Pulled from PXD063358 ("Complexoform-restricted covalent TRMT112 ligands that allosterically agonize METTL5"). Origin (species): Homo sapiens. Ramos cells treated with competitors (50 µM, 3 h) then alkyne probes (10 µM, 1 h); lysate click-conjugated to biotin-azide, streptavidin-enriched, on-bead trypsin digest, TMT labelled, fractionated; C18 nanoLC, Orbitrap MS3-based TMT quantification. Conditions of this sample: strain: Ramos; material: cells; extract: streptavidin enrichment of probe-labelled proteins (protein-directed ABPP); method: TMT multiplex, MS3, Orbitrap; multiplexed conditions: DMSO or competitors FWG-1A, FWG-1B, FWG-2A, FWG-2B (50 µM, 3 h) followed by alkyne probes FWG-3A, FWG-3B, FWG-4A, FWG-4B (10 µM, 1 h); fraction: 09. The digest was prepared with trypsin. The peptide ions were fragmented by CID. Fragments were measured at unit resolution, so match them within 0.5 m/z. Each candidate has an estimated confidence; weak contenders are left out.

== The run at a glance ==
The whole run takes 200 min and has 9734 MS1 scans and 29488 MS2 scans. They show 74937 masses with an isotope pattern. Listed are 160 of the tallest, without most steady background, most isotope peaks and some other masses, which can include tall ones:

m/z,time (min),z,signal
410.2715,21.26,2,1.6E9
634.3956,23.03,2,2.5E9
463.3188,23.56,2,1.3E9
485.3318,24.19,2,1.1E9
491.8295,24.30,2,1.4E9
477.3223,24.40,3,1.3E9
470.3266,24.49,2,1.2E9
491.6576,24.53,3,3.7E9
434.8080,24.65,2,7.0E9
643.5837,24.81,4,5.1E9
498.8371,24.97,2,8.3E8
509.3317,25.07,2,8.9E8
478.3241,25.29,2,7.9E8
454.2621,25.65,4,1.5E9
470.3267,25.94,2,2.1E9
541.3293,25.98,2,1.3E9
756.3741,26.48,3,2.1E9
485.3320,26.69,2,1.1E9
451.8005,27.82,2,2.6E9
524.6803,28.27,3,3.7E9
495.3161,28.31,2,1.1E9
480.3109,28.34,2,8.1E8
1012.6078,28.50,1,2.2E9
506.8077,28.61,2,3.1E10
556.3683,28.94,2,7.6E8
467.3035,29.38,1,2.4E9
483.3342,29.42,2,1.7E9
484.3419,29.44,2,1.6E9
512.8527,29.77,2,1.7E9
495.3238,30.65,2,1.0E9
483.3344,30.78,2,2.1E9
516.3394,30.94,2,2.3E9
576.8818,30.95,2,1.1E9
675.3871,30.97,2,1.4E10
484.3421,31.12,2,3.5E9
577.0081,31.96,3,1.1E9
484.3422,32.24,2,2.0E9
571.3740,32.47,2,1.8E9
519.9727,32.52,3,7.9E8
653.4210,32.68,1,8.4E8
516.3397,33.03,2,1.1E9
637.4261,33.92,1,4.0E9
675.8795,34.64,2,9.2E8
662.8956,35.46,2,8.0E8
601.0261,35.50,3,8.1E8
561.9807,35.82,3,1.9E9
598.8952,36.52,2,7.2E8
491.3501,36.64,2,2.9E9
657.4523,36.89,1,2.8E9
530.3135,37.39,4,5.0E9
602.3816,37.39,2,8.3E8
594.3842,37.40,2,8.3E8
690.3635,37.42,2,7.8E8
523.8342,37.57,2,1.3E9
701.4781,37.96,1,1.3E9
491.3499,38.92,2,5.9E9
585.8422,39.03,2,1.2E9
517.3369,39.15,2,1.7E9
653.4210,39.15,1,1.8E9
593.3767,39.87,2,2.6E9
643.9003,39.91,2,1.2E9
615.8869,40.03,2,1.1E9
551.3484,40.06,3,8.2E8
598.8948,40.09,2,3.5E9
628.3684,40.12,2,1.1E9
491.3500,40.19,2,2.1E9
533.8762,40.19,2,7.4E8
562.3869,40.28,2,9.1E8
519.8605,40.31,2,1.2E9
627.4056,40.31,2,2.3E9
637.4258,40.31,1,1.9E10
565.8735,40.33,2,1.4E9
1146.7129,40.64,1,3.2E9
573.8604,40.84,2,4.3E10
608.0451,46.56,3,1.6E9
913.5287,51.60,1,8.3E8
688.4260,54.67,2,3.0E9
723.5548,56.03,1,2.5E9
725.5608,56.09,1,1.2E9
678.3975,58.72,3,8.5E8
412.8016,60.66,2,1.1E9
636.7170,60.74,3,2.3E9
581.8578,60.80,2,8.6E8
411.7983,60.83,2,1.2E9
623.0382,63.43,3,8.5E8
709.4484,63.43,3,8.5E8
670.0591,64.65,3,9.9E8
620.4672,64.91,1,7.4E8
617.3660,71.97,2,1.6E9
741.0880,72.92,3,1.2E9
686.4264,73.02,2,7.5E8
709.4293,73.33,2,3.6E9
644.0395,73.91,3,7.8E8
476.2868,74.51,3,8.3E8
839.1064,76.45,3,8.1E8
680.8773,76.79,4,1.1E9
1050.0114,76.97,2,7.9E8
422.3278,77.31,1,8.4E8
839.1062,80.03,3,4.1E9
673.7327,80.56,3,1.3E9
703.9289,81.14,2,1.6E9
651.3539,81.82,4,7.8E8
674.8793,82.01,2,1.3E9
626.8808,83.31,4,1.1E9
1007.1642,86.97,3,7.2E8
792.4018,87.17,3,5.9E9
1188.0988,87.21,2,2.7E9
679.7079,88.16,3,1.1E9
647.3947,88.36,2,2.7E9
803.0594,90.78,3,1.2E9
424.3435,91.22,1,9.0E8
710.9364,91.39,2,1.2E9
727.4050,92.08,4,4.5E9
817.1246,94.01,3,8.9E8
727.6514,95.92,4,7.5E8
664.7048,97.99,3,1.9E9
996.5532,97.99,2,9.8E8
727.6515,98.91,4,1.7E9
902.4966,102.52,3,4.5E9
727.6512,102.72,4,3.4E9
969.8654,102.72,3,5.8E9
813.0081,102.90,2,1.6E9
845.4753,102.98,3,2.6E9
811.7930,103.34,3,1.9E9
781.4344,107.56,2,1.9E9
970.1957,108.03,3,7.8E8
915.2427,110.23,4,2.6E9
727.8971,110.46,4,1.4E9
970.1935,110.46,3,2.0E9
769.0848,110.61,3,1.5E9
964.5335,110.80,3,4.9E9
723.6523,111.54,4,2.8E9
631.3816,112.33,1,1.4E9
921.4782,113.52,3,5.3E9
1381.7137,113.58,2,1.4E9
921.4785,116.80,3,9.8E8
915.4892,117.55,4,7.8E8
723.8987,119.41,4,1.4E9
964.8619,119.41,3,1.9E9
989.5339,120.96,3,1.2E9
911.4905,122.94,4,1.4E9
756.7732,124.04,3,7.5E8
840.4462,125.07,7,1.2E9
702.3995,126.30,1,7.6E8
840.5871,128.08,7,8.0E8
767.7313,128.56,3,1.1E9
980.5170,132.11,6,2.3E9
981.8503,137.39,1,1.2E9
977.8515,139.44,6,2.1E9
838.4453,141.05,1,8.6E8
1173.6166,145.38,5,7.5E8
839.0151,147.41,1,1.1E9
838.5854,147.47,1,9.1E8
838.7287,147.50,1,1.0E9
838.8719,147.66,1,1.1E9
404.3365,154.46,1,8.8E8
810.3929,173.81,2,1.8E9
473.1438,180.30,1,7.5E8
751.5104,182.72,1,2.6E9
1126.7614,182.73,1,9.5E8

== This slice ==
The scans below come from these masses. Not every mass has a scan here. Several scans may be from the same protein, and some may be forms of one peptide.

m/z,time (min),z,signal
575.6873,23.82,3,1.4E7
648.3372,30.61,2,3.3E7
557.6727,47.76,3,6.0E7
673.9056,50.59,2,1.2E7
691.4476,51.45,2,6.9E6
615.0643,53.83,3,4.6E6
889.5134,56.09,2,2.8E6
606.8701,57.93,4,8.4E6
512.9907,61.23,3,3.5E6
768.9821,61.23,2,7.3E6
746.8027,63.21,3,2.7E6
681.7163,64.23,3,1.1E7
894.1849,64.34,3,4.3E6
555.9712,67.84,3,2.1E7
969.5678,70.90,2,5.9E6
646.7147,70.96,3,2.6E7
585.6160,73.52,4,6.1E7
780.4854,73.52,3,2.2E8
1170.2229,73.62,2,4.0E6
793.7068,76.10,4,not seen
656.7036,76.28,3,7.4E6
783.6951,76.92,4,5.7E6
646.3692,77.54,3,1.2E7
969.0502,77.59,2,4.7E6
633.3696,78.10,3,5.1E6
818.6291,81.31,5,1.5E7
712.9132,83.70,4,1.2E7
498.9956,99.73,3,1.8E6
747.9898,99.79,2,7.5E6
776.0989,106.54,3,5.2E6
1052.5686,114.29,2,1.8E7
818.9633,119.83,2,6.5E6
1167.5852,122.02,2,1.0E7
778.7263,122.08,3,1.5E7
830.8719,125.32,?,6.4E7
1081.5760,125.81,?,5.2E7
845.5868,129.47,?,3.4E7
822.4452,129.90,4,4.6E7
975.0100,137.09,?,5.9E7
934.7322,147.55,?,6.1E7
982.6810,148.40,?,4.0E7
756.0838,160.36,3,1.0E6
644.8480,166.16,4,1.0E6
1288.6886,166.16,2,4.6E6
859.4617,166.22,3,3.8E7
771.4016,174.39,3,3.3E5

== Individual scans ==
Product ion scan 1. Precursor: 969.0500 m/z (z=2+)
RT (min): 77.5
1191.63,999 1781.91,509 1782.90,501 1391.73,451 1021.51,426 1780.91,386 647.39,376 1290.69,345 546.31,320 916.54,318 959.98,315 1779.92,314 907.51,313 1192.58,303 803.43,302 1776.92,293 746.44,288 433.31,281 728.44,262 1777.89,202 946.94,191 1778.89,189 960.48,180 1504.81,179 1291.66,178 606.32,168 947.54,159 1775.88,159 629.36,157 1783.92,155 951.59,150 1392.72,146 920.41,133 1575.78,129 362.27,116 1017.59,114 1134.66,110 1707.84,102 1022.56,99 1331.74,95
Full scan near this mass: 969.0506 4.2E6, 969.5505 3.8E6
Shortlist:
1. [TMTpro]-GALTVGITNTVGSSISR 99%
From: Glutamine--fructose-6-phosphate aminotransferase [isomerizing] 1 (GFPT1, Q06210)
Matched peaks: 362.27: b(1) | 433.31: b(2) | 546.31: b(3) | 606.32: y(6) | 629.36: b(4)-H2O | 647.39: b(4) | 728.44: b(5)-H2O | 746.44: b(5) | 803.43: b(6) | 916.54: b(7) | 920.41: y(9) | 959.98: precursor-H2O 2+ | 1017.59: b(8) | 1021.51: y(10) | 1022.56: y(10) isotope | 1134.66: y(11) | 1191.63: y(12) | 1192.58: y(12) isotope | 1290.69: y(13) | 1291.66: y(13) isotope | 1331.74: b(11) | 1391.73: y(14) | 1392.72: y(14) isotope | 1504.81: y(15) | 1575.78: y(16)

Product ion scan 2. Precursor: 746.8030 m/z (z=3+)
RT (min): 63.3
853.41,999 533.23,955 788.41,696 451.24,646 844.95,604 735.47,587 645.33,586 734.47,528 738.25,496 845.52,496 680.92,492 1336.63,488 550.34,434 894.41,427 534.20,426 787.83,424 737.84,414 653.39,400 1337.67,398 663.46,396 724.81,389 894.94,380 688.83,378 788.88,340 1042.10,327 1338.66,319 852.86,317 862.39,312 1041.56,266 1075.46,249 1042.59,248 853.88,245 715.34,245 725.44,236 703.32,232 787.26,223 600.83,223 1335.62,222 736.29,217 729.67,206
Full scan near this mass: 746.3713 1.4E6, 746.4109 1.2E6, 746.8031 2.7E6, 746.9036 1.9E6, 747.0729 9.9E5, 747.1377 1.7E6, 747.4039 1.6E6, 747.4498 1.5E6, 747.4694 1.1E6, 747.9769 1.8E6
Shortlist:
1. [TMTpro]-K[TMTpro]ATGPLEAQALVK[TMTpro] 99%
From: Protein TMED8 (TMED8, Q6PL24)
Matched peaks: 451.24: y(1) | 550.34: y(2) | 653.39: b(7) 2+ | 663.46: y(3) | 688.83: b(8) 2+ | 734.47: y(4) | 788.41: b(10) 2+ | 844.95: b(11) 2+ | 862.39: y(5) | 894.41: b(12) 2+

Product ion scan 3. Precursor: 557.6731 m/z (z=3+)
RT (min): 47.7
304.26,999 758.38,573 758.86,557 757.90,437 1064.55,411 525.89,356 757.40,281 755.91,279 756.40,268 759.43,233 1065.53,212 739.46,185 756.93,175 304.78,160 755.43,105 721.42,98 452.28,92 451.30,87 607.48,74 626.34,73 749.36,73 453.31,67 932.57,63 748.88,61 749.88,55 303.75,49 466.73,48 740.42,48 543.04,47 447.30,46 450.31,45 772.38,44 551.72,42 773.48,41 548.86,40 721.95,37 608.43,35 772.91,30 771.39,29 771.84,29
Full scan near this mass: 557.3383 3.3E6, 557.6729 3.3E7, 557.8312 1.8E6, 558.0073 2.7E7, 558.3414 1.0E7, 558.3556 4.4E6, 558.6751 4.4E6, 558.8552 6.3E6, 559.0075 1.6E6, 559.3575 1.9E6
Shortlist:
1. [TMTpro]-GYTIPLDK[TMTpro]R 99%
From: SNW domain-containing protein 1 (SNW1, Q13573)
Matched peaks: 304.26: y(2) 2+ | 551.72: precursor-H2O 3+ | 607.48: y(2) | 626.34: b(3) | 721.42: b(4)-H2O | 739.46: b(4) | 740.42: b(4) isotope | 748.88: b(8) 2+ | 932.57: y(5) | 1064.55: b(7) | 1065.53: b(7) isotope

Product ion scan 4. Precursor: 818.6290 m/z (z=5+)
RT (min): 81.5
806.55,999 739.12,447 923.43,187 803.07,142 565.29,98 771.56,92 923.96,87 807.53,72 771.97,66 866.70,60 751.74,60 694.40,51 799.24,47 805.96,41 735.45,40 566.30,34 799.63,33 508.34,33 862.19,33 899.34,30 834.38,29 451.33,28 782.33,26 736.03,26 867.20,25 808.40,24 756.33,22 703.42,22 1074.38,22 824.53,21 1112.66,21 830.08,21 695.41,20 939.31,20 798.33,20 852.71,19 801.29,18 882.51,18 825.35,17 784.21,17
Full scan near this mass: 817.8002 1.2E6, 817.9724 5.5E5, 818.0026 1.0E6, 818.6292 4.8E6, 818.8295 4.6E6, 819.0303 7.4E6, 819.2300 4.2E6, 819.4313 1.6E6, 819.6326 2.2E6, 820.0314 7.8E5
Shortlist: none found

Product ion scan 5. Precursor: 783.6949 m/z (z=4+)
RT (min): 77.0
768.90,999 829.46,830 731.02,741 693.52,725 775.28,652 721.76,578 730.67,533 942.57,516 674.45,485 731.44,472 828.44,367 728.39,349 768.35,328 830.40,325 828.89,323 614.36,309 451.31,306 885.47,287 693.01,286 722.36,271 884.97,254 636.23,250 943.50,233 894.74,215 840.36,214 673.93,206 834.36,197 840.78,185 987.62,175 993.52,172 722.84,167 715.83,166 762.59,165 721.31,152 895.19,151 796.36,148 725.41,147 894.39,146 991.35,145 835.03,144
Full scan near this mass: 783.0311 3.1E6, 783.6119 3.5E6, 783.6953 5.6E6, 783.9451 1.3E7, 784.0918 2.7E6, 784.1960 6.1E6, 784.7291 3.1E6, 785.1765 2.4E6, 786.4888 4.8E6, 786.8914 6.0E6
Shortlist:
1. [TMTpro]-SDK[TMTpro]NNEFIVIHNGIITNYK[TMTpro] 99%
From: Glutamine--fructose-6-phosphate aminotransferase [isomerizing] 1 (GFPT1, Q06210)
Matched peaks: 451.31: y(1) | 614.36: y(2) | 636.23: b(11) 3+ | 722.36: b(7) 2+ | 728.39: y(3) | 828.44: b(9) 2+ | 829.46: y(4) | 830.40: y(4) isotope | 840.36: b(17) 3+ | 885.47: b(10) 2+ | 894.74: b(18) 3+ | 942.57: y(5) | 943.50: y(5) isotope

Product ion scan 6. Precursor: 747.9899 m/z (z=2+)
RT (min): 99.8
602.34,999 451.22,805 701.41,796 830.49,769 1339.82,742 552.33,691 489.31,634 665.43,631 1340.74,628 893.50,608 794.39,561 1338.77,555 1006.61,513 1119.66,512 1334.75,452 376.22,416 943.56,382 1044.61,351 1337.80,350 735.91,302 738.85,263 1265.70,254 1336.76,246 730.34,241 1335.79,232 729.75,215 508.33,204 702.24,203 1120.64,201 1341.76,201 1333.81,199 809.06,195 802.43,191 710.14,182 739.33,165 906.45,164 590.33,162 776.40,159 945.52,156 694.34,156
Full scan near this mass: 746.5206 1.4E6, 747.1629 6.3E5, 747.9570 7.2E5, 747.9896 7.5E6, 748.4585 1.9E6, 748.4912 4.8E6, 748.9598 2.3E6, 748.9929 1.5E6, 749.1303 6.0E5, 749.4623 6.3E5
Shortlist:
1. [TMTpro]-ALLVELTK[TMTpro] 99%
From: Helicase POLQ-like (HELQ, Q8TDG4)
Matched peaks: 376.22: b(1) | 451.22: y(1) | 489.31: b(2) | 552.33: y(2) | 602.34: b(3) | 665.43: y(3) | 701.41: b(4) | 702.24: b(4) isotope | 738.85: precursor-H2O 2+ | 776.40: y(4)-H2O | 794.39: y(4) | 830.49: b(5) | 893.50: y(5) | 943.56: b(6) | 1006.61: y(6) | 1044.61: b(7) | 1119.66: y(7) | 1120.64: y(7) isotope

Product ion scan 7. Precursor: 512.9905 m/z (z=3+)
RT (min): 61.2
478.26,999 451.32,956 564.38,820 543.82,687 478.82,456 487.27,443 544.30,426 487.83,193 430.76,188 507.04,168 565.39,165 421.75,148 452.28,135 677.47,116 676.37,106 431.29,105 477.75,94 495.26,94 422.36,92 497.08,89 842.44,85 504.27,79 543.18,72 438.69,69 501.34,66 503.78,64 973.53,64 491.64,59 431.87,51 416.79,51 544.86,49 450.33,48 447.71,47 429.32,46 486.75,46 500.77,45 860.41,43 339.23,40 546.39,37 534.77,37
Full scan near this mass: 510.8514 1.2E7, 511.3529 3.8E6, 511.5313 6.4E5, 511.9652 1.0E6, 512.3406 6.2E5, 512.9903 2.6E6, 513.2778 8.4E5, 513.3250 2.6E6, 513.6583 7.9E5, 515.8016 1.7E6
Shortlist:
1. [TMTpro]-ISGNPSLIK[TMTpro] 99%
From: Forkhead box protein P1 (FOXP1, Q9H334)
Matched peaks: 421.75: b(6)-H2O 2+ | 430.76: b(6) 2+ | 451.32: y(1) | 452.28: y(1) isotope | 478.26: b(7)-H2O 2+ | 487.27: b(7) 2+ | 507.04: precursor-H2O 3+ | 534.77: b(8)-H2O 2+ | 543.82: b(8) 2+ | 546.39: y(2)-H2O | 564.38: y(2) | 565.39: y(2) isotope | 676.37: b(4) | 677.47: y(3) | 842.44: b(6)-H2O | 860.41: b(6) | 973.53: b(7)

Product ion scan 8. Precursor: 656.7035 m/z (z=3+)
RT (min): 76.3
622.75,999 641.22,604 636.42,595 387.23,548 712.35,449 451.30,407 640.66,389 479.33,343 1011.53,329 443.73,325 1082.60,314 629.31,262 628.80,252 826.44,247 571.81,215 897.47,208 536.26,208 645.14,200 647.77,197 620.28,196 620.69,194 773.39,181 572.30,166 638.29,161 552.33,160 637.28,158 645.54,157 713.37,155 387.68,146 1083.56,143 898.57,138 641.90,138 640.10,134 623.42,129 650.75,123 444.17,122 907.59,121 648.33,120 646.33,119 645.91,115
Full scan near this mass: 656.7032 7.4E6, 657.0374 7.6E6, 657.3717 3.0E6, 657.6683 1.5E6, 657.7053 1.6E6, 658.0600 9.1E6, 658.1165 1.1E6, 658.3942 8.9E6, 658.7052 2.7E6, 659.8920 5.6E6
Shortlist:
1. [TMTpro]-SLMHLANANPEVLVR 99%
From: Helicase POLQ-like (HELQ, Q8TDG4)
Matched peaks: 387.23: y(3) | 387.68: b(4) 2+ | 443.73: b(5) 2+ | 479.33: b(6) 2+ | 536.26: b(7) 2+ | 571.81: b(8) 2+ | 629.31: b(9) 2+ | 636.42: b(3) | 637.28: b(3) isotope | 650.75: precursor-H2O 3+ | 712.35: y(6) | 713.37: y(6) isotope | 773.39: b(4) | 826.44: y(7) | 897.47: y(8) or b(14) 2+ | 1011.53: y(9) | 1082.60: y(10) | 1083.56: y(10) isotope

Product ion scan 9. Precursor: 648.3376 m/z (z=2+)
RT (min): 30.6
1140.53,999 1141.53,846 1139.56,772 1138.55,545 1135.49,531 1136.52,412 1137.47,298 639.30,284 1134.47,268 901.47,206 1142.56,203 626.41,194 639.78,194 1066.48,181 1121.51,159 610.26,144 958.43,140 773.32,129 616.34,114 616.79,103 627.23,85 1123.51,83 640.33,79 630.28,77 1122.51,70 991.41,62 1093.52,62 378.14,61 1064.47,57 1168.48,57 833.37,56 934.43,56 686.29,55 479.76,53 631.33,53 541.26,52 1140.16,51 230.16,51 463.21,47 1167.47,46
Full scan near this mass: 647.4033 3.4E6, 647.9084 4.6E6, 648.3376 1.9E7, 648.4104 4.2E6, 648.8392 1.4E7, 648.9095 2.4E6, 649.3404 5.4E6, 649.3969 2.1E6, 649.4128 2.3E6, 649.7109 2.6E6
Shortlist:
1. [TMTpro]-GTFYQGYR 90%
From: Proto-oncogene vav (VAV1, P15498)
Matched peaks: 378.14: y(3)-NH3 | 463.21: b(2) | 610.26: b(3) | 639.30: precursor-H2O 2+ | 686.29: y(5) | 773.32: b(4) | 833.37: y(6) | 901.47: b(5) | 934.43: y(7) | 958.43: b(6) | 1093.52: a(7) | 1121.51: b(7) | 1122.51: b(7) isotope

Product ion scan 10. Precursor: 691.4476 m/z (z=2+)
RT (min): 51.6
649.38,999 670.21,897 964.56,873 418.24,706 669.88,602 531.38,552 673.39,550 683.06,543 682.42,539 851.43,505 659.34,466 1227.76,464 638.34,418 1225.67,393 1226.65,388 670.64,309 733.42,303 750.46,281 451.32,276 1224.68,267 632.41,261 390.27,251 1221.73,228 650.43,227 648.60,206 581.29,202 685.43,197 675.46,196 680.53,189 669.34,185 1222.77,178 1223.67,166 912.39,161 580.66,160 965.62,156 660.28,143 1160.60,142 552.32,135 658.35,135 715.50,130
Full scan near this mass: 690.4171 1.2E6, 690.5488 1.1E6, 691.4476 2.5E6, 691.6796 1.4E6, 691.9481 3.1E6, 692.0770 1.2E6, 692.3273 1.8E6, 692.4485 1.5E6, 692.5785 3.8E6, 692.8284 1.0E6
Shortlist:
1. [TMTpro]-IITTPTK[TMTpro] 99%
From: Kinesin-like protein KIF15 (KIF15, Q9NS87)
Matched peaks: 390.27: a(1) | 418.24: b(1) | 451.32: y(1) | 531.38: b(2) | 552.32: y(2) | 632.41: b(3) | 649.38: y(3) | 650.43: y(3) isotope | 682.42: precursor-H2O 2+ | 715.50: b(4)-H2O | 733.42: b(4) | 750.46: y(4) | 851.43: y(5) | 964.56: y(6) | 965.62: y(6) isotope

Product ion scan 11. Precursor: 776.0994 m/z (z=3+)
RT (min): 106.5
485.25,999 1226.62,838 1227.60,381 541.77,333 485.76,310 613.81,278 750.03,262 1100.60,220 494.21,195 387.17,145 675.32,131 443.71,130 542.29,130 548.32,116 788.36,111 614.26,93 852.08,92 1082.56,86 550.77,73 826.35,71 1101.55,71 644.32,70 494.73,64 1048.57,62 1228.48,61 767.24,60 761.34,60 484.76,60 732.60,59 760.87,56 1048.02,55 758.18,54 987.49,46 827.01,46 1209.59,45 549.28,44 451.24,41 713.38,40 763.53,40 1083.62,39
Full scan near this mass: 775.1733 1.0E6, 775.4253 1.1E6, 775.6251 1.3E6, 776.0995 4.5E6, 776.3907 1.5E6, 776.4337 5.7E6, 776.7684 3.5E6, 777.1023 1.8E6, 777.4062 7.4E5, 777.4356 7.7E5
Shortlist:
1. [TMTpro]-TTHELTIPNNLIGC[Carbamidomethyl]IIGR 99%
From: Poly(rC)-binding protein 1 (PCBP1, Q15365)
Matched peaks: 387.17: b(4) 2+ | 443.71: b(5) 2+ | 451.24: y(8) 2+ | 485.25: b(6)-H2O 2+ | 494.21: b(6) 2+ | 550.77: b(7) 2+ | 613.81: y(11) 2+ | 644.32: b(3) | 675.32: y(6) | 713.38: b(10) 2+ | 760.87: b(11)-H2O 2+ | 788.36: y(7) | 826.35: b(12) 2+ | 987.49: b(6) | 1048.57: b(16) 2+ | 1082.56: b(7)-H2O | 1083.62: b(7)-H2O isotope | 1100.60: b(7) | 1101.55: b(7) isotope | 1209.59: y(11)-NH3 | 1226.62: y(11) | 1227.60: y(11) isotope

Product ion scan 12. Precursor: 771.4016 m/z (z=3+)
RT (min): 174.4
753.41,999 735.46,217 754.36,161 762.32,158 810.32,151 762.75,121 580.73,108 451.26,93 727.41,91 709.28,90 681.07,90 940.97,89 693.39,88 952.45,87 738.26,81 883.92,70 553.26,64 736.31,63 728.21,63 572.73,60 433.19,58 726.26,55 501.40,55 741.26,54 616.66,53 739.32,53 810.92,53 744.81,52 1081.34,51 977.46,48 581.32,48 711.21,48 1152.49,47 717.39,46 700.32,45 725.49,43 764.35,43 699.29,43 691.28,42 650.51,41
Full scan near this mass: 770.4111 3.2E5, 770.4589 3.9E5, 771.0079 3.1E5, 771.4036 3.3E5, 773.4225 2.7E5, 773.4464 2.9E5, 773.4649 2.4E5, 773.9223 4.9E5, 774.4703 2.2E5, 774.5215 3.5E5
Shortlist:
1. [TMTpro]-LLDMAAQIAEGMAFIEER 90%
From: Tyrosine-protein kinase Lck (LCK, P06239)
Matched peaks: 433.19: y(3) | 681.07: b(10) 2+ | 693.39: y(5) | 709.28: b(11) 2+ | 764.35: y(6) | 810.32: b(13) 2+ | 883.92: b(14) 2+ | 940.97: b(15) 2+ | 952.45: y(8) | 1081.34: y(9) | 1152.49: y(10)

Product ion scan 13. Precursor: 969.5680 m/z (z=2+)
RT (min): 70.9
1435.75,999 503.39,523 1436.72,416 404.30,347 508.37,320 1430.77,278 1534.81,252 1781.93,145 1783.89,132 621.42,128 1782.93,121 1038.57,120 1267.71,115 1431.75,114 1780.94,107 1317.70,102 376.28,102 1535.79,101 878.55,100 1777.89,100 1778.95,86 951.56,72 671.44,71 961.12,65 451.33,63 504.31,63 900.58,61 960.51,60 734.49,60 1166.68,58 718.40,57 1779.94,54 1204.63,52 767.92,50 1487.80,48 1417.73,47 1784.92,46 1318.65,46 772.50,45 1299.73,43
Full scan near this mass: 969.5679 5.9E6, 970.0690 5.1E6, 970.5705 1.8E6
Shortlist:
1. [TMTpro]-VVPATQC[Carbamidomethyl]GSLIGK[TMTpro] 99%
From: Poly(rC)-binding protein 1 (PCBP1, Q15365)
Matched peaks: 376.28: a(1) | 404.30: b(1) | 451.33: y(1) | 503.39: b(2) | 504.31: b(2) isotope | 508.37: y(2) | 621.42: y(3) | 671.44: b(4) | 718.40: y(11) 2+ | 734.49: y(4) | 767.92: y(12) 2+ | 772.50: b(5) | 878.55: y(6) | 900.58: b(6) | 960.51: precursor-H2O 2+ | 1038.57: y(7) | 1166.68: y(8) | 1204.63: b(9) | 1267.71: y(9) | 1299.73: b(10)-H2O | 1317.70: b(10) | 1318.65: b(10) isotope | 1417.73: y(11)-H2O | 1430.77: b(11) | 1431.75: b(11) isotope | 1435.75: y(11) | 1436.72: y(11) isotope | 1487.80: b(12) | 1534.81: y(12) | 1535.79: y(12) isotope

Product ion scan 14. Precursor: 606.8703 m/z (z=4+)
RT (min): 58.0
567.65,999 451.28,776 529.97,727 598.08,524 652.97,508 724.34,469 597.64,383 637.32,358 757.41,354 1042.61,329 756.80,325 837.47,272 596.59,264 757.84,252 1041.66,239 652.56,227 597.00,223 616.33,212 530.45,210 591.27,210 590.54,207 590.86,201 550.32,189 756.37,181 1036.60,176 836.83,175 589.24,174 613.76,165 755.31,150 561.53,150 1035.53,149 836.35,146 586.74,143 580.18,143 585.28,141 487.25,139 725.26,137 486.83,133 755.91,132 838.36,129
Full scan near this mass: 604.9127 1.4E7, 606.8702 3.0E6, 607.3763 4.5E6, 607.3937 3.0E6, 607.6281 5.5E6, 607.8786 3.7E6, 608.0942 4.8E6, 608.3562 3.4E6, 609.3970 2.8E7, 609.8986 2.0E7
Shortlist:
1. [TMTpro]-VVLHSADK[TMTpro]ELSSVK[TMTpro] 99%
From: Kinesin-like protein KIF15 (KIF15, Q9NS87)
Matched peaks: 451.28: y(1) | 529.97: b(9) 3+ | 550.32: y(2) | 567.65: b(10) 3+ | 616.33: b(3) | 637.32: y(3) | 724.34: y(4) | 725.26: y(4) isotope | 757.41: y(8) 2+ | 836.35: y(10) 2+ | 837.47: y(5) | 838.36: y(5) isotope

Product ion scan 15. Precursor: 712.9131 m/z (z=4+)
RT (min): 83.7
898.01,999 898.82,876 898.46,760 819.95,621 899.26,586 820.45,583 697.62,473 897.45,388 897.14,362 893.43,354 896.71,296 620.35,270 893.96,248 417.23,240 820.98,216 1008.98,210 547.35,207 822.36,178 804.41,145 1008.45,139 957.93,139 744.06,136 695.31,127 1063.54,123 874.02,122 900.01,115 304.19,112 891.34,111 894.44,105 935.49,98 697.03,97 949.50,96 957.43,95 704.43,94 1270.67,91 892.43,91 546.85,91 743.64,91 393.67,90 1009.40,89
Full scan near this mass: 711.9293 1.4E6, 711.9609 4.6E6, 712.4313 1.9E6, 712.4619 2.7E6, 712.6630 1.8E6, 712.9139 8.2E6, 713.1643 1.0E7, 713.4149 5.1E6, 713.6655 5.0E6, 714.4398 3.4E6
Shortlist:
1. [TMTpro]-SLDTTLQFPFK[TMTpro]EPEK[TMTpro]R 99%
From: Proto-oncogene vav (VAV1, P15498)
Matched peaks: 304.19: y(2) 2+ | 417.23: y(4) 2+ | 547.35: y(8) 3+ | 620.35: b(3) | 744.06: y(13) 3+ | 804.41: b(5)-H2O | 820.45: y(8) 2+ | 822.36: b(5) | 893.43: y(9) 2+ | 935.49: b(6) | 957.93: y(10) 2+ | 1008.98: b(12) 2+ | 1063.54: b(7)

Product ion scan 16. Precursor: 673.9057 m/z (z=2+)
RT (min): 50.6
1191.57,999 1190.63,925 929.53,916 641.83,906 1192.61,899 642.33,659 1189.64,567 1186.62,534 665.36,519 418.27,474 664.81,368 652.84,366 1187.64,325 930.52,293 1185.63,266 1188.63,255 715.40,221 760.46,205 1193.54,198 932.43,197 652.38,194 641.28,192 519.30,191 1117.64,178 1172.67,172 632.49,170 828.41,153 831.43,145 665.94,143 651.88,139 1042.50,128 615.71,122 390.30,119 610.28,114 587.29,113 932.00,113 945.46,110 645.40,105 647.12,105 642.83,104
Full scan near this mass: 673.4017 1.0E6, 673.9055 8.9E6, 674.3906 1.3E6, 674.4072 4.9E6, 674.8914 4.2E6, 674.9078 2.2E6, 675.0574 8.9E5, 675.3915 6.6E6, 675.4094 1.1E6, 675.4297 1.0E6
Shortlist:
1. [TMTpro]-LTIQANLNR 99%
From: General transcription factor 3C polypeptide 4 (GTF3C4, Q9UKN8)
Matched peaks: 390.30: a(1) | 418.27: b(1) | 519.30: b(2) | 587.29: y(5) | 632.49: b(3) | 665.36: precursor-H2O 2+ | 715.40: y(6) | 760.46: b(4) | 828.41: y(7) | 831.43: b(5) | 929.53: y(8) | 930.52: y(8) isotope | 945.46: b(6) | 1172.67: b(8)

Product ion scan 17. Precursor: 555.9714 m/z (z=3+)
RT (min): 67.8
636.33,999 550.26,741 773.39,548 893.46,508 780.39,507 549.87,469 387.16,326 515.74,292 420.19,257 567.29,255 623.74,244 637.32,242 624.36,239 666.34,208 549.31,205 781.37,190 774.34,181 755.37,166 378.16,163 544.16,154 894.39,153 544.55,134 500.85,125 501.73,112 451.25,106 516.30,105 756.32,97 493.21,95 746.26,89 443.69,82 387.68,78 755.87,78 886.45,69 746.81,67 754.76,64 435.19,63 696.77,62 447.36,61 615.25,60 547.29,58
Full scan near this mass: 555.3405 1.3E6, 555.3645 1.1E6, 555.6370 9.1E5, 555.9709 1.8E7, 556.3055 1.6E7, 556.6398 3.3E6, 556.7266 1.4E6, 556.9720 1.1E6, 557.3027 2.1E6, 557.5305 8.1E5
Shortlist:
1. [TMTpro]-DFVNLHSFQVR 99%
From: Proto-oncogene vav (VAV1, P15498)
Matched peaks: 387.16: y(6) 2+ | 420.19: b(1) | 443.69: y(7) 2+ | 447.36: b(5) 2+ | 500.85: y(8) 2+ | 515.74: b(6) 2+ | 549.31: y(4) | 567.29: b(2) | 623.74: y(10) 2+ or b(8)-H2O 2+ | 636.33: y(5) | 637.32: y(5) isotope | 666.34: b(3) | 696.77: b(9) 2+ | 746.26: b(10) 2+ | 755.37: y(6)-H2O | 773.39: y(6) | 774.34: y(6) isotope | 780.39: b(4) | 781.37: b(4) isotope | 886.45: y(7) | 893.46: b(5) | 894.39: b(5) isotope

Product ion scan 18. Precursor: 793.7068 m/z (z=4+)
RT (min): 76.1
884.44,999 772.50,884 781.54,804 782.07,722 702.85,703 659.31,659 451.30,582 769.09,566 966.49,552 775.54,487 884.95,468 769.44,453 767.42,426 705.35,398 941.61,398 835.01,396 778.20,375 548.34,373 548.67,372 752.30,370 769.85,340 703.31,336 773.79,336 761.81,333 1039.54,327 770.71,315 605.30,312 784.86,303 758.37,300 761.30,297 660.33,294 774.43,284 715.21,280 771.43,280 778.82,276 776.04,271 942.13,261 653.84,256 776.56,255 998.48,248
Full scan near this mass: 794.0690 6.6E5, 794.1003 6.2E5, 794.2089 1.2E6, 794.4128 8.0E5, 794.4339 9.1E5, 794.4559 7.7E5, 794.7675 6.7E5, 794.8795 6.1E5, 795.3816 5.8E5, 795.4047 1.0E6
Shortlist:
1. [TMTpro]-QLLLQQQQQQQVSGLK[TMTpro]S[Phospho]PK[TMTpro] 95%
From: Forkhead box protein P1 (FOXP1, Q9H334)
Matched peaks: 451.30: y(1) | 548.34: y(2) | 653.84: y(7)-H3PO4 2+ | 715.21: y(3) | 758.37: y(14) 3+ | 769.09: precursor-H3PO4 4+ | 771.43: b(10) 2+ | 772.50: b(4) | 835.01: b(11) 2+ | 884.44: b(12) 2+

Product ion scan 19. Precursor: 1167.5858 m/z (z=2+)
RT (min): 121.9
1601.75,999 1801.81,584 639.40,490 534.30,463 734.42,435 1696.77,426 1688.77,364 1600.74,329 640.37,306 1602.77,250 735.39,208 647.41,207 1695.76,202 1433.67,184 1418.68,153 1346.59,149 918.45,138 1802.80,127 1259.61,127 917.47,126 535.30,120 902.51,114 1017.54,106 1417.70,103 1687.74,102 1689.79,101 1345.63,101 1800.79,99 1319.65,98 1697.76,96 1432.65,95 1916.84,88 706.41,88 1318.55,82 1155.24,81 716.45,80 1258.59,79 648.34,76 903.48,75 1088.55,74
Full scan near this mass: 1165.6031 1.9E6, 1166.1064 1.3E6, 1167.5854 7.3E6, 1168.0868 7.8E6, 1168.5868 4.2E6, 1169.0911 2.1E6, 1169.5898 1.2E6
Shortlist:
1. [TMTpro]-NDLSPASSGNAVYDFFIGR 99%
From: Delta(14)-sterol reductase LBR (LBR, Q14739)
Matched peaks: 534.30: b(2) | 535.30: b(2) isotope | 639.40: y(5) | 647.41: b(3) | 648.34: b(3) isotope | 706.41: a(4) | 716.45: b(4)-H2O | 734.42: b(4) | 735.39: b(4) isotope | 902.51: b(6) | 903.48: b(6) isotope | 917.47: y(7) | 1258.59: y(11) | 1318.55: b(11) | 1345.63: y(12) | 1417.70: b(12) | 1432.65: y(13) | 1600.74: y(15) | 1687.74: y(16) | 1695.76: b(14) | 1800.79: y(17)

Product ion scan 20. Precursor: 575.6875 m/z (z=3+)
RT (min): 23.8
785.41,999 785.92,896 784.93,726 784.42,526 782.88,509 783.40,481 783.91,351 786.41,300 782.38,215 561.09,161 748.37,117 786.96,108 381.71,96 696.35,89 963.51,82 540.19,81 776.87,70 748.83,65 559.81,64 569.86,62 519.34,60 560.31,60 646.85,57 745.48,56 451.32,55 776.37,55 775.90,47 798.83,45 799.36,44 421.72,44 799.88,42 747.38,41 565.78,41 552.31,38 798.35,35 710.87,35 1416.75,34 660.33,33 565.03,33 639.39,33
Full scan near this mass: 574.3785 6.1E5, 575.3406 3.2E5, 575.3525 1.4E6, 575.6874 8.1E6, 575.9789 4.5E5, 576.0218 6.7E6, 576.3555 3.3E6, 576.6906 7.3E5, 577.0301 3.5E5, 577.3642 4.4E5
Shortlist:
1. [TMTpro]-TISRPAVGSTK[TMTpro] 90%
From: Proto-oncogene vav (VAV1, P15498)
Matched peaks: 381.71: b(4) 2+ | 451.32: y(1) | 519.34: b(2) | 552.31: y(2) | 560.31: y(8) 2+ | 569.86: precursor-H2O 3+ | 639.39: y(3) | 660.33: y(10) 2+ | 696.35: y(4) | 745.48: b(4)-NH3 | 963.51: y(7)

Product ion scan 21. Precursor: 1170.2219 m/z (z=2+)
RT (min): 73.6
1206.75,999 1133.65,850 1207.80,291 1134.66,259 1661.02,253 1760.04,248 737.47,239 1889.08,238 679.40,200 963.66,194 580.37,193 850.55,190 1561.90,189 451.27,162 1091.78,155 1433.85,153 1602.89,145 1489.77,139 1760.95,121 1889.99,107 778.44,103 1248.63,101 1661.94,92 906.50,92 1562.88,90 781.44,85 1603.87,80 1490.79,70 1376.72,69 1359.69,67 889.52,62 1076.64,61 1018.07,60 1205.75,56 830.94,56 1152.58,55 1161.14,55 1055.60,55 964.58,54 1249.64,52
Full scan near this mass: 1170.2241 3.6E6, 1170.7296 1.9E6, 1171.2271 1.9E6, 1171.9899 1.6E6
Shortlist:
1. [TMTpro]-K[TMTpro]ILQDGGLQVVEK[TMTpro] 99%
From: D-3-phosphoglycerate dehydrogenase (PHGDH, O43175)
Matched peaks: 451.27: y(1) | 580.37: y(2) | 679.40: y(3) | 737.47: b(1) | 778.44: y(4) | 781.44: b(9) 2+ | 830.94: b(10) 2+ | 850.55: b(2) | 889.52: y(5)-NH3 | 906.50: y(5) | 963.66: b(3) | 964.58: b(3) isotope | 1076.64: y(7) | 1091.78: b(4) | 1133.65: y(8) | 1134.66: y(8) isotope | 1161.14: precursor-H2O 2+ | 1206.75: b(5) | 1207.80: b(5) isotope | 1248.63: y(9) | 1249.64: y(9) isotope | 1359.69: y(10)-NH3 | 1376.72: y(10) | 1433.85: b(8) | 1489.77: y(11) | 1490.79: y(11) isotope | 1561.90: b(9) | 1562.88: b(9) isotope | 1602.89: y(12) | 1603.87: y(12) isotope | 1661.02: b(10) | 1661.94: b(10) isotope | 1760.04: b(11) | 1760.95: b(11) isotope | 1889.08: b(12) | 1889.99: b(12) isotope

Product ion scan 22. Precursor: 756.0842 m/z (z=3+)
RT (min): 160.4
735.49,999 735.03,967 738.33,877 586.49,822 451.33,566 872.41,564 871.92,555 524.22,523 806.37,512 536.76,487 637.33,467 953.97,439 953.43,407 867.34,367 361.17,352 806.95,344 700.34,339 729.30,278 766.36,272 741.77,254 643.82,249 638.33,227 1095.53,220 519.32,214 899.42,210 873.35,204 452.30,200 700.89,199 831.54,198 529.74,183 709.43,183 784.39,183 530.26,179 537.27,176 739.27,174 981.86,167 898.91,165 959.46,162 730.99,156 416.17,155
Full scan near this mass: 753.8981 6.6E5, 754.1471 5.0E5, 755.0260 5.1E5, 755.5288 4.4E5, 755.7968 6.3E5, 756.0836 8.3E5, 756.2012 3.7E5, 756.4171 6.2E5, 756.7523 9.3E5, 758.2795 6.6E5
Shortlist:
1. [TMTpro]-LQWVQLVDLTEIYGER 99%
From: General transcription factor 3C polypeptide 4 (GTF3C4, Q9UKN8)
Matched peaks: 361.17: y(3) | 524.22: y(4) | 637.33: y(5) | 638.33: y(5) isotope | 643.82: b(8) 2+ | 700.34: b(9) 2+ | 709.43: y(12)-H2O 2+ | 766.36: y(6) | 831.54: b(4) | 867.34: y(7) | 872.41: b(12) 2+ | 953.97: b(13) 2+ | 959.46: b(5) | 1095.53: y(9)

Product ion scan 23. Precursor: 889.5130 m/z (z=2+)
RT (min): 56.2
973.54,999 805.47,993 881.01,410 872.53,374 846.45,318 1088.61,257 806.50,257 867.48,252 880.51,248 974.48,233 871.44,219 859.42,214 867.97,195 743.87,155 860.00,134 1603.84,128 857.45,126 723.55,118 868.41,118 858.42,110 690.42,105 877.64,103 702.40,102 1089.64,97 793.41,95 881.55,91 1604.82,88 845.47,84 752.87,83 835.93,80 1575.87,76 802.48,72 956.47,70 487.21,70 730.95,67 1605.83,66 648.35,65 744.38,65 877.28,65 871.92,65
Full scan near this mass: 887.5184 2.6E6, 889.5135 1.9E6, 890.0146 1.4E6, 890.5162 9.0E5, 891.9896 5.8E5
Shortlist:
1. [TMTpro]-TQRPADVIFATVR 99%
From: DNA replication licensing factor MCM7 (MCM7, P33993)
Matched peaks: 690.42: b(3) | 702.40: b(10) 2+ | 752.87: b(11) 2+ | 802.48: b(12) 2+ | 805.47: y(7) | 806.50: y(7) isotope | 880.51: precursor-H2O 2+ | 956.47: b(6)-NH3 | 973.54: b(6) | 1088.61: y(10) | 1089.64: y(10) isotope | 1575.87: a(12) | 1603.84: b(12) | 1604.82: b(12) isotope

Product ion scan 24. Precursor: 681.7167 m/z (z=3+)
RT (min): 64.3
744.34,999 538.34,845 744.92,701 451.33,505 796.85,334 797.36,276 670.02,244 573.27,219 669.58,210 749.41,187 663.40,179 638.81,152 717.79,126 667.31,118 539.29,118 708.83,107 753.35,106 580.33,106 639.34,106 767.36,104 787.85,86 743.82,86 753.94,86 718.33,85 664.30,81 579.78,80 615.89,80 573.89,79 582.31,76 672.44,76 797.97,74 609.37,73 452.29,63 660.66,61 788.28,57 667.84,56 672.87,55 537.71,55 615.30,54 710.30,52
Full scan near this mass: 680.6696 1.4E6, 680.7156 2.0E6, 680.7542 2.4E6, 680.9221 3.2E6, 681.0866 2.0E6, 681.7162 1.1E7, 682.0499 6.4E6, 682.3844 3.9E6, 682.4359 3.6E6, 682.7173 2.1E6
Shortlist:
1. [TMTpro]-VC[Carbamidomethyl]VPSSASALGTASK[TMTpro] 90%
From: E3 ubiquitin-protein ligase CBL (CBL, P22681)
Matched peaks: 451.33: y(1) | 452.29: y(1) isotope | 538.34: y(2) | 539.29: y(2) isotope | 582.31: b(9) 2+ | 609.37: y(3) | 638.81: b(10) 2+ | 663.40: b(3) | 664.30: b(3) isotope | 667.31: b(11) 2+ | 710.30: y(4) | 717.79: b(12) 2+ | 744.34: b(13)-H2O 2+ | 749.41: y(5)-H2O | 753.35: b(13) 2+ | 767.36: y(5) | 796.85: b(14) 2+

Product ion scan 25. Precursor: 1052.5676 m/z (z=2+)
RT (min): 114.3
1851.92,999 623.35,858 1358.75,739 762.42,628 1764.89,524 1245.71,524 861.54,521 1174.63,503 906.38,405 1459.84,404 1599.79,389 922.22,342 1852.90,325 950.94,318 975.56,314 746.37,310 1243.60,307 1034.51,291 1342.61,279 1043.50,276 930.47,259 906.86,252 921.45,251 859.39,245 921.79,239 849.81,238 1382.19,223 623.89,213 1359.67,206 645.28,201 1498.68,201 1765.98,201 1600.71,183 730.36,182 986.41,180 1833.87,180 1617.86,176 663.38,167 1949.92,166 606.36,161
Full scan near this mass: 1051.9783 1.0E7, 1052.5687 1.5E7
Shortlist:
1. [TMTpro]-SLTGVVNAQALTSAFSPH 99%
From: D-3-phosphoglycerate dehydrogenase (PHGDH, O43175)
Matched peaks: 606.36: b(3) | 645.28: y(6) | 663.38: b(4) | 746.37: y(7) | 762.42: b(5) | 859.39: y(8) | 861.54: b(6) | 930.47: y(9) | 975.56: b(7) | 1043.50: precursor-H2O 2+ | 1174.63: b(9) | 1243.60: y(12) | 1245.71: b(10) | 1342.61: y(13) | 1358.75: b(11) | 1359.67: b(11) isotope | 1459.84: b(12) | 1498.68: y(15) | 1599.79: y(16) | 1600.71: y(16) isotope | 1617.86: b(14) | 1764.89: b(15) | 1765.98: b(15) isotope | 1833.87: b(16)-H2O | 1851.92: b(16) | 1852.90: b(16) isotope

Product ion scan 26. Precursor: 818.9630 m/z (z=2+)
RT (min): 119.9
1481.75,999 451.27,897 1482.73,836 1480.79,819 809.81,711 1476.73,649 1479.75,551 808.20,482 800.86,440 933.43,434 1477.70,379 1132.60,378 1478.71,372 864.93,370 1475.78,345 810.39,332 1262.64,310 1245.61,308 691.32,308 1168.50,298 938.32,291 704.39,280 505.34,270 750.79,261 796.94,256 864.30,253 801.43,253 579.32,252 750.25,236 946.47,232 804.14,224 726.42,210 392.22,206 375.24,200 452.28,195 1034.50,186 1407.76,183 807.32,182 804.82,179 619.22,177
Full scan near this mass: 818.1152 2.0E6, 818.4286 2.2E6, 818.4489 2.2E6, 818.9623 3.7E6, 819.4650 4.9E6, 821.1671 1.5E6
Shortlist:
1. [TMTpro]-SLWEITVESLR 99%
From: Helicase POLQ-like (HELQ, Q8TDG4)
Matched peaks: 375.24: y(3) | 392.22: b(1) | 505.34: b(2) | 691.32: b(3) | 704.39: y(6) | 809.81: precursor-H2O 2+ | 933.43: b(5) | 946.47: y(8) | 1034.50: b(6) | 1132.60: y(9) | 1245.61: y(10) | 1262.64: b(8)

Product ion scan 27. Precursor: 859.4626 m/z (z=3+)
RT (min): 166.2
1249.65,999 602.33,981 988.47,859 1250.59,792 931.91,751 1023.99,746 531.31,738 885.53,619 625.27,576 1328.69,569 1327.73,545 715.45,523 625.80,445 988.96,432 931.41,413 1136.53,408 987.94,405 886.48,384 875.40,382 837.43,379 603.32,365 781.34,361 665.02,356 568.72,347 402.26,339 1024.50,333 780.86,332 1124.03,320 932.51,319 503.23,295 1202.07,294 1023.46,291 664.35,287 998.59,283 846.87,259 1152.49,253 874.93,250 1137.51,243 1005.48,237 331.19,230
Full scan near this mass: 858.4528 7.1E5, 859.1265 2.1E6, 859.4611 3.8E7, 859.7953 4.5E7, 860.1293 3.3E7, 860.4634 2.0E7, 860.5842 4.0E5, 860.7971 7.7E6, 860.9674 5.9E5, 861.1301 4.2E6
Shortlist:
1. [TMTpro]-TQTSDPAMLPTMIGLLAEAGVR 99%
From: D-3-phosphoglycerate dehydrogenase (PHGDH, O43175)
Matched peaks: 331.19: y(3) | 402.26: y(4) | 503.23: b(7) 2+ | 531.31: y(5) | 602.33: y(6) | 603.32: y(6) isotope | 664.35: y(13) 2+ | 715.45: y(7) | 780.86: b(12)-H2O 2+ | 837.43: b(5) | 846.87: b(13) 2+ | 875.40: b(14) 2+ | 885.53: y(9) | 886.48: y(9) isotope | 931.91: b(15) 2+ | 987.94: b(16) 2+ | 998.59: y(10) | 1005.48: b(7) | 1023.99: b(17) 2+ | 1124.03: b(19) 2+ | 1136.53: b(8) | 1137.51: b(8) isotope | 1152.49: b(20) 2+ | 1202.07: b(21) 2+ | 1249.65: b(9) | 1250.59: b(9) isotope | 1327.73: y(13) | 1328.69: b(10)-H2O

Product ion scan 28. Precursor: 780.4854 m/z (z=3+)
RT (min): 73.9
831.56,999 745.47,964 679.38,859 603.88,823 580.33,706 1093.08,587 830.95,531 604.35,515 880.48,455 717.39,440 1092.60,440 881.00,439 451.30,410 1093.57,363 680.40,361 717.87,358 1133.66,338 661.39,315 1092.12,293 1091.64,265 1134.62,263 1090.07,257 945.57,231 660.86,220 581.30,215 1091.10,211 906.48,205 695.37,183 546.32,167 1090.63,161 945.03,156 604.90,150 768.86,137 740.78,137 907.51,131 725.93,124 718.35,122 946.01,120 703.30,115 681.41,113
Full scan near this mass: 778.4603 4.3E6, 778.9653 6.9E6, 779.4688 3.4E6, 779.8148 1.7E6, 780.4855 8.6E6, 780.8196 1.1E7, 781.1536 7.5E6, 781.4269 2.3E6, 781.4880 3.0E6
Same neutral mass as scan 21, at another charge and at about the same time. Shared peaks include that scan's b(4), b(10) 2+, y(1), y(2), y(3), y(5) and y(8).
Shortlist:
1. [TMTpro]-K[TMTpro]ILQDGGLQVVEK[TMTpro] 99%
From: D-3-phosphoglycerate dehydrogenase (PHGDH, O43175)
Matched peaks: 451.30: y(1) | 546.32: b(4) 2+ | 580.33: y(2) | 581.30: y(2) isotope | 603.88: b(5) 2+ | 660.86: b(7) 2+ | 679.38: y(3) | 680.40: y(3) isotope | 717.39: b(8) 2+ | 745.47: y(11) 2+ | 830.95: b(10) 2+ | 880.48: b(11) 2+ | 906.48: y(5) | 907.51: y(5) isotope | 945.03: b(12) 2+ | 1091.64: b(4) | 1133.66: y(8) | 1134.62: y(8) isotope

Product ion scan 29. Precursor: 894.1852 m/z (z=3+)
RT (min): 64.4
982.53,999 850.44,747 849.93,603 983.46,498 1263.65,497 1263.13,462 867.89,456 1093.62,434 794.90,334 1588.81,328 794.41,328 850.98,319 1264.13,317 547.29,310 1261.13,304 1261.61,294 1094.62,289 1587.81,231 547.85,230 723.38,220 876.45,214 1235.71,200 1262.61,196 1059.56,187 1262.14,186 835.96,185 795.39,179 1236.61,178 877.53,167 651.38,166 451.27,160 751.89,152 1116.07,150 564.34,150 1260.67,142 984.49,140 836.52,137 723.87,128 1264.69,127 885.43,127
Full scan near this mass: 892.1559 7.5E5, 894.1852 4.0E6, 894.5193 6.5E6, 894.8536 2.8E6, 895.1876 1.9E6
Shortlist:
1. [TMTpro]-ASTPK[TMTpro]PPGTGPVPSFAEK[TMTpro] 90%
From: ATP-dependent DNA helicase Q4 (RECQL4, O94761)
Matched peaks: 451.27: y(1) | 547.29: b(5) 2+ | 564.34: b(3) | 651.38: y(3) | 723.38: b(9) 2+ | 751.89: b(10) 2+ | 794.90: y(13) 2+ | 850.44: b(12) 2+ | 885.43: y(5) | 982.53: y(6) | 983.46: y(6) isotope | 1059.56: y(15) 2+ | 1093.62: b(5) | 1094.62: b(5) isotope | 1116.07: b(17) 2+ | 1235.71: y(9) | 1236.61: y(9) isotope | 1587.81: y(13)

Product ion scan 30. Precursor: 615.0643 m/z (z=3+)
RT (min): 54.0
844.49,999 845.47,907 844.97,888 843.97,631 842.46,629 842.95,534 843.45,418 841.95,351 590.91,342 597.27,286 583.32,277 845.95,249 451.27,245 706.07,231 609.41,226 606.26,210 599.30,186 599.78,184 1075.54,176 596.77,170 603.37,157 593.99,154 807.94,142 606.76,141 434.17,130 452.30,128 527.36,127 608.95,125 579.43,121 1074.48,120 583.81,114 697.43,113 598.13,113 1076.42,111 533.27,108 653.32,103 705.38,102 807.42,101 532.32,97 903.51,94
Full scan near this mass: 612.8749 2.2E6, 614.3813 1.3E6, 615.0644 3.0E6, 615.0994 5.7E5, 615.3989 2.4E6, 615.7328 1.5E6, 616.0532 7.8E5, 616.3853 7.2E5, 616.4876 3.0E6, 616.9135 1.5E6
Shortlist:
1. [TMTpro]-EVGSIIGK[TMTpro]K[TMTpro] 90%
From: Poly(rC)-binding protein 1 (PCBP1, Q15365) (or a close relative)
Matched peaks: 434.17: b(1) | 451.27: y(1) | 527.36: y(4) 2+ | 533.27: b(2) | 583.81: y(5) 2+ | 609.41: precursor-H2O 3+ | 705.38: y(8) 2+ | 903.51: b(6)

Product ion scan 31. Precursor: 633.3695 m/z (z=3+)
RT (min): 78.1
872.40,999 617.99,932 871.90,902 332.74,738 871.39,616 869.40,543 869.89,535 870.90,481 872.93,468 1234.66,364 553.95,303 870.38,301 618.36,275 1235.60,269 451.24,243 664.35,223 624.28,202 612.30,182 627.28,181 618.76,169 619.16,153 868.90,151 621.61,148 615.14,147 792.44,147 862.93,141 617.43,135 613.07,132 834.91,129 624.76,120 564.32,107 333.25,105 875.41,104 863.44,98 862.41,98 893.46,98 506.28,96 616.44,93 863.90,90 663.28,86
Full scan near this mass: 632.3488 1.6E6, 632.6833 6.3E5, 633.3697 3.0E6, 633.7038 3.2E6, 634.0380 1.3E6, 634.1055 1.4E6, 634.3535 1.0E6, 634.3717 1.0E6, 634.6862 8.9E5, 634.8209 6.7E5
Shortlist:
1. [TMTpro]-ATWETILDGK[TMTpro]R 99%
From: Polycomb protein SUZ12 (SUZ12, Q15022)
Matched peaks: 332.74: y(3) 2+ | 553.95: y(7) 2+ | 617.99: b(8) 2+ | 627.28: precursor-H2O 3+ | 663.28: b(3) | 664.35: y(3) | 792.44: b(4) | 862.93: b(10) 2+ | 875.41: b(5)-H2O or y(5)-NH3 | 893.46: b(5) | 1234.66: b(8)

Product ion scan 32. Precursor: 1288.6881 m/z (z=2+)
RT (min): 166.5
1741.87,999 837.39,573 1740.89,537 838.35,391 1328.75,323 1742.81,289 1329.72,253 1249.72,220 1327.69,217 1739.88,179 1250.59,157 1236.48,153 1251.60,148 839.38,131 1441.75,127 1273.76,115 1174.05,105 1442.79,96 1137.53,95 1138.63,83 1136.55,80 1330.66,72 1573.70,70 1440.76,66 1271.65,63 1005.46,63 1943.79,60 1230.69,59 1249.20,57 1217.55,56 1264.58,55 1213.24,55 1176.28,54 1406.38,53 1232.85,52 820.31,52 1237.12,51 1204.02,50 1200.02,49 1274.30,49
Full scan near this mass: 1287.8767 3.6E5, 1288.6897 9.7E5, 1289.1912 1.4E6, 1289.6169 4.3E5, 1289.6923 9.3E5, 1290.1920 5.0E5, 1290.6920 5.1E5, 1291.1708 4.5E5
Same neutral mass as scan 27, in a different charge state and at about the same time. Recurring here: that scan's b(5), b(7), b(8), b(9) and y(13).
Shortlist:
1. [TMTpro]-TQTSDPAMLPTMIGLLAEAGVR 60%
From: D-3-phosphoglycerate dehydrogenase (PHGDH, O43175), if the peptide is right
Matched peaks: 820.31: b(5)-NH3 | 837.39: b(5) | 838.35: b(5) isotope | 1005.46: b(7) | 1136.55: b(8) | 1230.69: y(12) | 1249.72: b(9) | 1250.59: b(9) isotope | 1327.69: y(13) | 1328.75: b(10)-H2O | 1440.76: y(14) | 1739.88: y(17)

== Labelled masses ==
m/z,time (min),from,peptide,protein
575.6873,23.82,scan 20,[TMTpro]-TISRPAVGSTK[TMTpro],VAV1
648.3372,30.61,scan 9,[TMTpro]-GTFYQGYR,VAV1
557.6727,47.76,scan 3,[TMTpro]-GYTIPLDK[TMTpro]R,SNW1
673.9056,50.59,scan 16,[TMTpro]-LTIQANLNR,GTF3C4
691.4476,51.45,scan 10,[TMTpro]-IITTPTK[TMTpro],KIF15
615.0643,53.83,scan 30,[TMTpro]-EVGSIIGK[TMTpro]K[TMTpro],PCBP1 (or a close relative)
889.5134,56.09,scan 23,[TMTpro]-TQRPADVIFATVR,MCM7
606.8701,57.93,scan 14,[TMTpro]-VVLHSADK[TMTpro]ELSSVK[TMTpro],KIF15
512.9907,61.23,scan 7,[TMTpro]-ISGNPSLIK[TMTpro],FOXP1
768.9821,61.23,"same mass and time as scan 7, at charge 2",[TMTpro]-ISGNPSLIK[TMTpro],FOXP1
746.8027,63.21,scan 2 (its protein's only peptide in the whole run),[TMTpro]-K[TMTpro]ATGPLEAQALVK[TMTpro],TMED8 (rests on one peptide)
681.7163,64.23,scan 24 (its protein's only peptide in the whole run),[TMTpro]-VC[Carbamidomethyl]VPSSASALGTASK[TMTpro],CBL (rests on one peptide)
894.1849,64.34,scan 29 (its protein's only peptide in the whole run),[TMTpro]-ASTPK[TMTpro]PPGTGPVPSFAEK[TMTpro],RECQL4 (rests on one peptide)
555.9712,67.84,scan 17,[TMTpro]-DFVNLHSFQVR,VAV1
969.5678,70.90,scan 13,[TMTpro]-VVPATQC[Carbamidomethyl]GSLIGK[TMTpro],PCBP1
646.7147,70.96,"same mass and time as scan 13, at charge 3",[TMTpro]-VVPATQC[Carbamidomethyl]GSLIGK[TMTpro],PCBP1
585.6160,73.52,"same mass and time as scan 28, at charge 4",[TMTpro]-K[TMTpro]ILQDGGLQVVEK[TMTpro],PHGDH
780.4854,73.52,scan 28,[TMTpro]-K[TMTpro]ILQDGGLQVVEK[TMTpro],PHGDH
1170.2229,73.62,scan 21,[TMTpro]-K[TMTpro]ILQDGGLQVVEK[TMTpro],PHGDH
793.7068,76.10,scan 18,[TMTpro]-QLLLQQQQQQQVSGLK[TMTpro]S[Phospho]PK[TMTpro],FOXP1
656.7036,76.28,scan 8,[TMTpro]-SLMHLANANPEVLVR,HELQ
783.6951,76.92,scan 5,[TMTpro]-SDK[TMTpro]NNEFIVIHNGIITNYK[TMTpro],GFPT1
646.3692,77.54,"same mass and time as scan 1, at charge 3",[TMTpro]-GALTVGITNTVGSSISR,GFPT1
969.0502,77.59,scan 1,[TMTpro]-GALTVGITNTVGSSISR,GFPT1
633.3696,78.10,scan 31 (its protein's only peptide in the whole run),[TMTpro]-ATWETILDGK[TMTpro]R,SUZ12 (rests on one peptide)
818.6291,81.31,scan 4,unknown,-
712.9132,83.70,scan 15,[TMTpro]-SLDTTLQFPFK[TMTpro]EPEK[TMTpro]R,VAV1
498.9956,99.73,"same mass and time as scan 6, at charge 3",[TMTpro]-ALLVELTK[TMTpro],HELQ
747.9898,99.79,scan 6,[TMTpro]-ALLVELTK[TMTpro],HELQ
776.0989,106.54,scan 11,[TMTpro]-TTHELTIPNNLIGC[Carbamidomethyl]IIGR,PCBP1
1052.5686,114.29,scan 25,[TMTpro]-SLTGVVNAQALTSAFSPH,PHGDH
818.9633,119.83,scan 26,[TMTpro]-SLWEITVESLR,HELQ
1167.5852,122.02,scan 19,[TMTpro]-NDLSPASSGNAVYDFFIGR,LBR
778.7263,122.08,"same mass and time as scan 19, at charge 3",[TMTpro]-NDLSPASSGNAVYDFFIGR,LBR
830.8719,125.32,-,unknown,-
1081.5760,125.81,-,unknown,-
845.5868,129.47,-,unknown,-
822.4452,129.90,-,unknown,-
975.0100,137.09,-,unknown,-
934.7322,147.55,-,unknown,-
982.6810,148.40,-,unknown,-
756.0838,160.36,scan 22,[TMTpro]-LQWVQLVDLTEIYGER,GTF3C4
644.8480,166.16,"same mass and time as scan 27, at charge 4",[TMTpro]-TQTSDPAMLPTMIGLLAEAGVR,PHGDH
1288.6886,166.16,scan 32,[TMTpro]-TQTSDPAMLPTMIGLLAEAGVR (uncertain),"PHGDH, if the peptide is right"
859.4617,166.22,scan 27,[TMTpro]-TQTSDPAMLPTMIGLLAEAGVR,PHGDH
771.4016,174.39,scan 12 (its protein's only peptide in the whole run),[TMTpro]-LLDMAAQIAEGMAFIEER,LCK (rests on one peptide)

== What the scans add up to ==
- Scans 1 and 5: 2 peptides of Glutamine--fructose-6-phosphate aminotransferase [isomerizing] 1 (GFPT1, Q06210). These scans cover residues 112-130 and 458-474 of its 699 residues.
- Scans 6, 8 and 26: 3 peptides of Helicase POLQ-like (HELQ, Q8TDG4). These scans cover residues 794-804, 993-1000 and 1034-1048 of its 1101 residues.
- Scans 7 and 18: 2 peptides of Forkhead box protein P1 (FOXP1, Q9H334). These scans cover residues 67-85 and 549-557 of its 677 residues.
- Scans 9, 15, 17 and 20: 4 peptides of Proto-oncogene vav (VAV1, P15498). These scans cover residues 445-455, 538-545 and 756-782 of its 845 residues.
- Scans 10 and 14: 2 peptides of Kinesin-like protein KIF15 (KIF15, Q9NS87). These scans cover residues 658-664 and 805-818 of its 1388 residues.
- Scans 11, 13 and 30: 3 peptides of Poly(rC)-binding protein 1 (PCBP1, Q15365). These scans cover residues 24-32, 103-115 and 280-297 of its 356 residues. 1 of the peptides could also come from a close relative.
- Scans 16 and 22: 2 peptides of General transcription factor 3C polypeptide 4 (GTF3C4, Q9UKN8). These scans cover residues 191-215 of its 822 residues.
- Scans 21, 25, 27 and 28: 3 peptides of D-3-phosphoglycerate dehydrogenase (PHGDH, O43175). These scans cover residues 21-33, 311-328 and 470-491 of its 533 residues. Scan 32 may belong here too.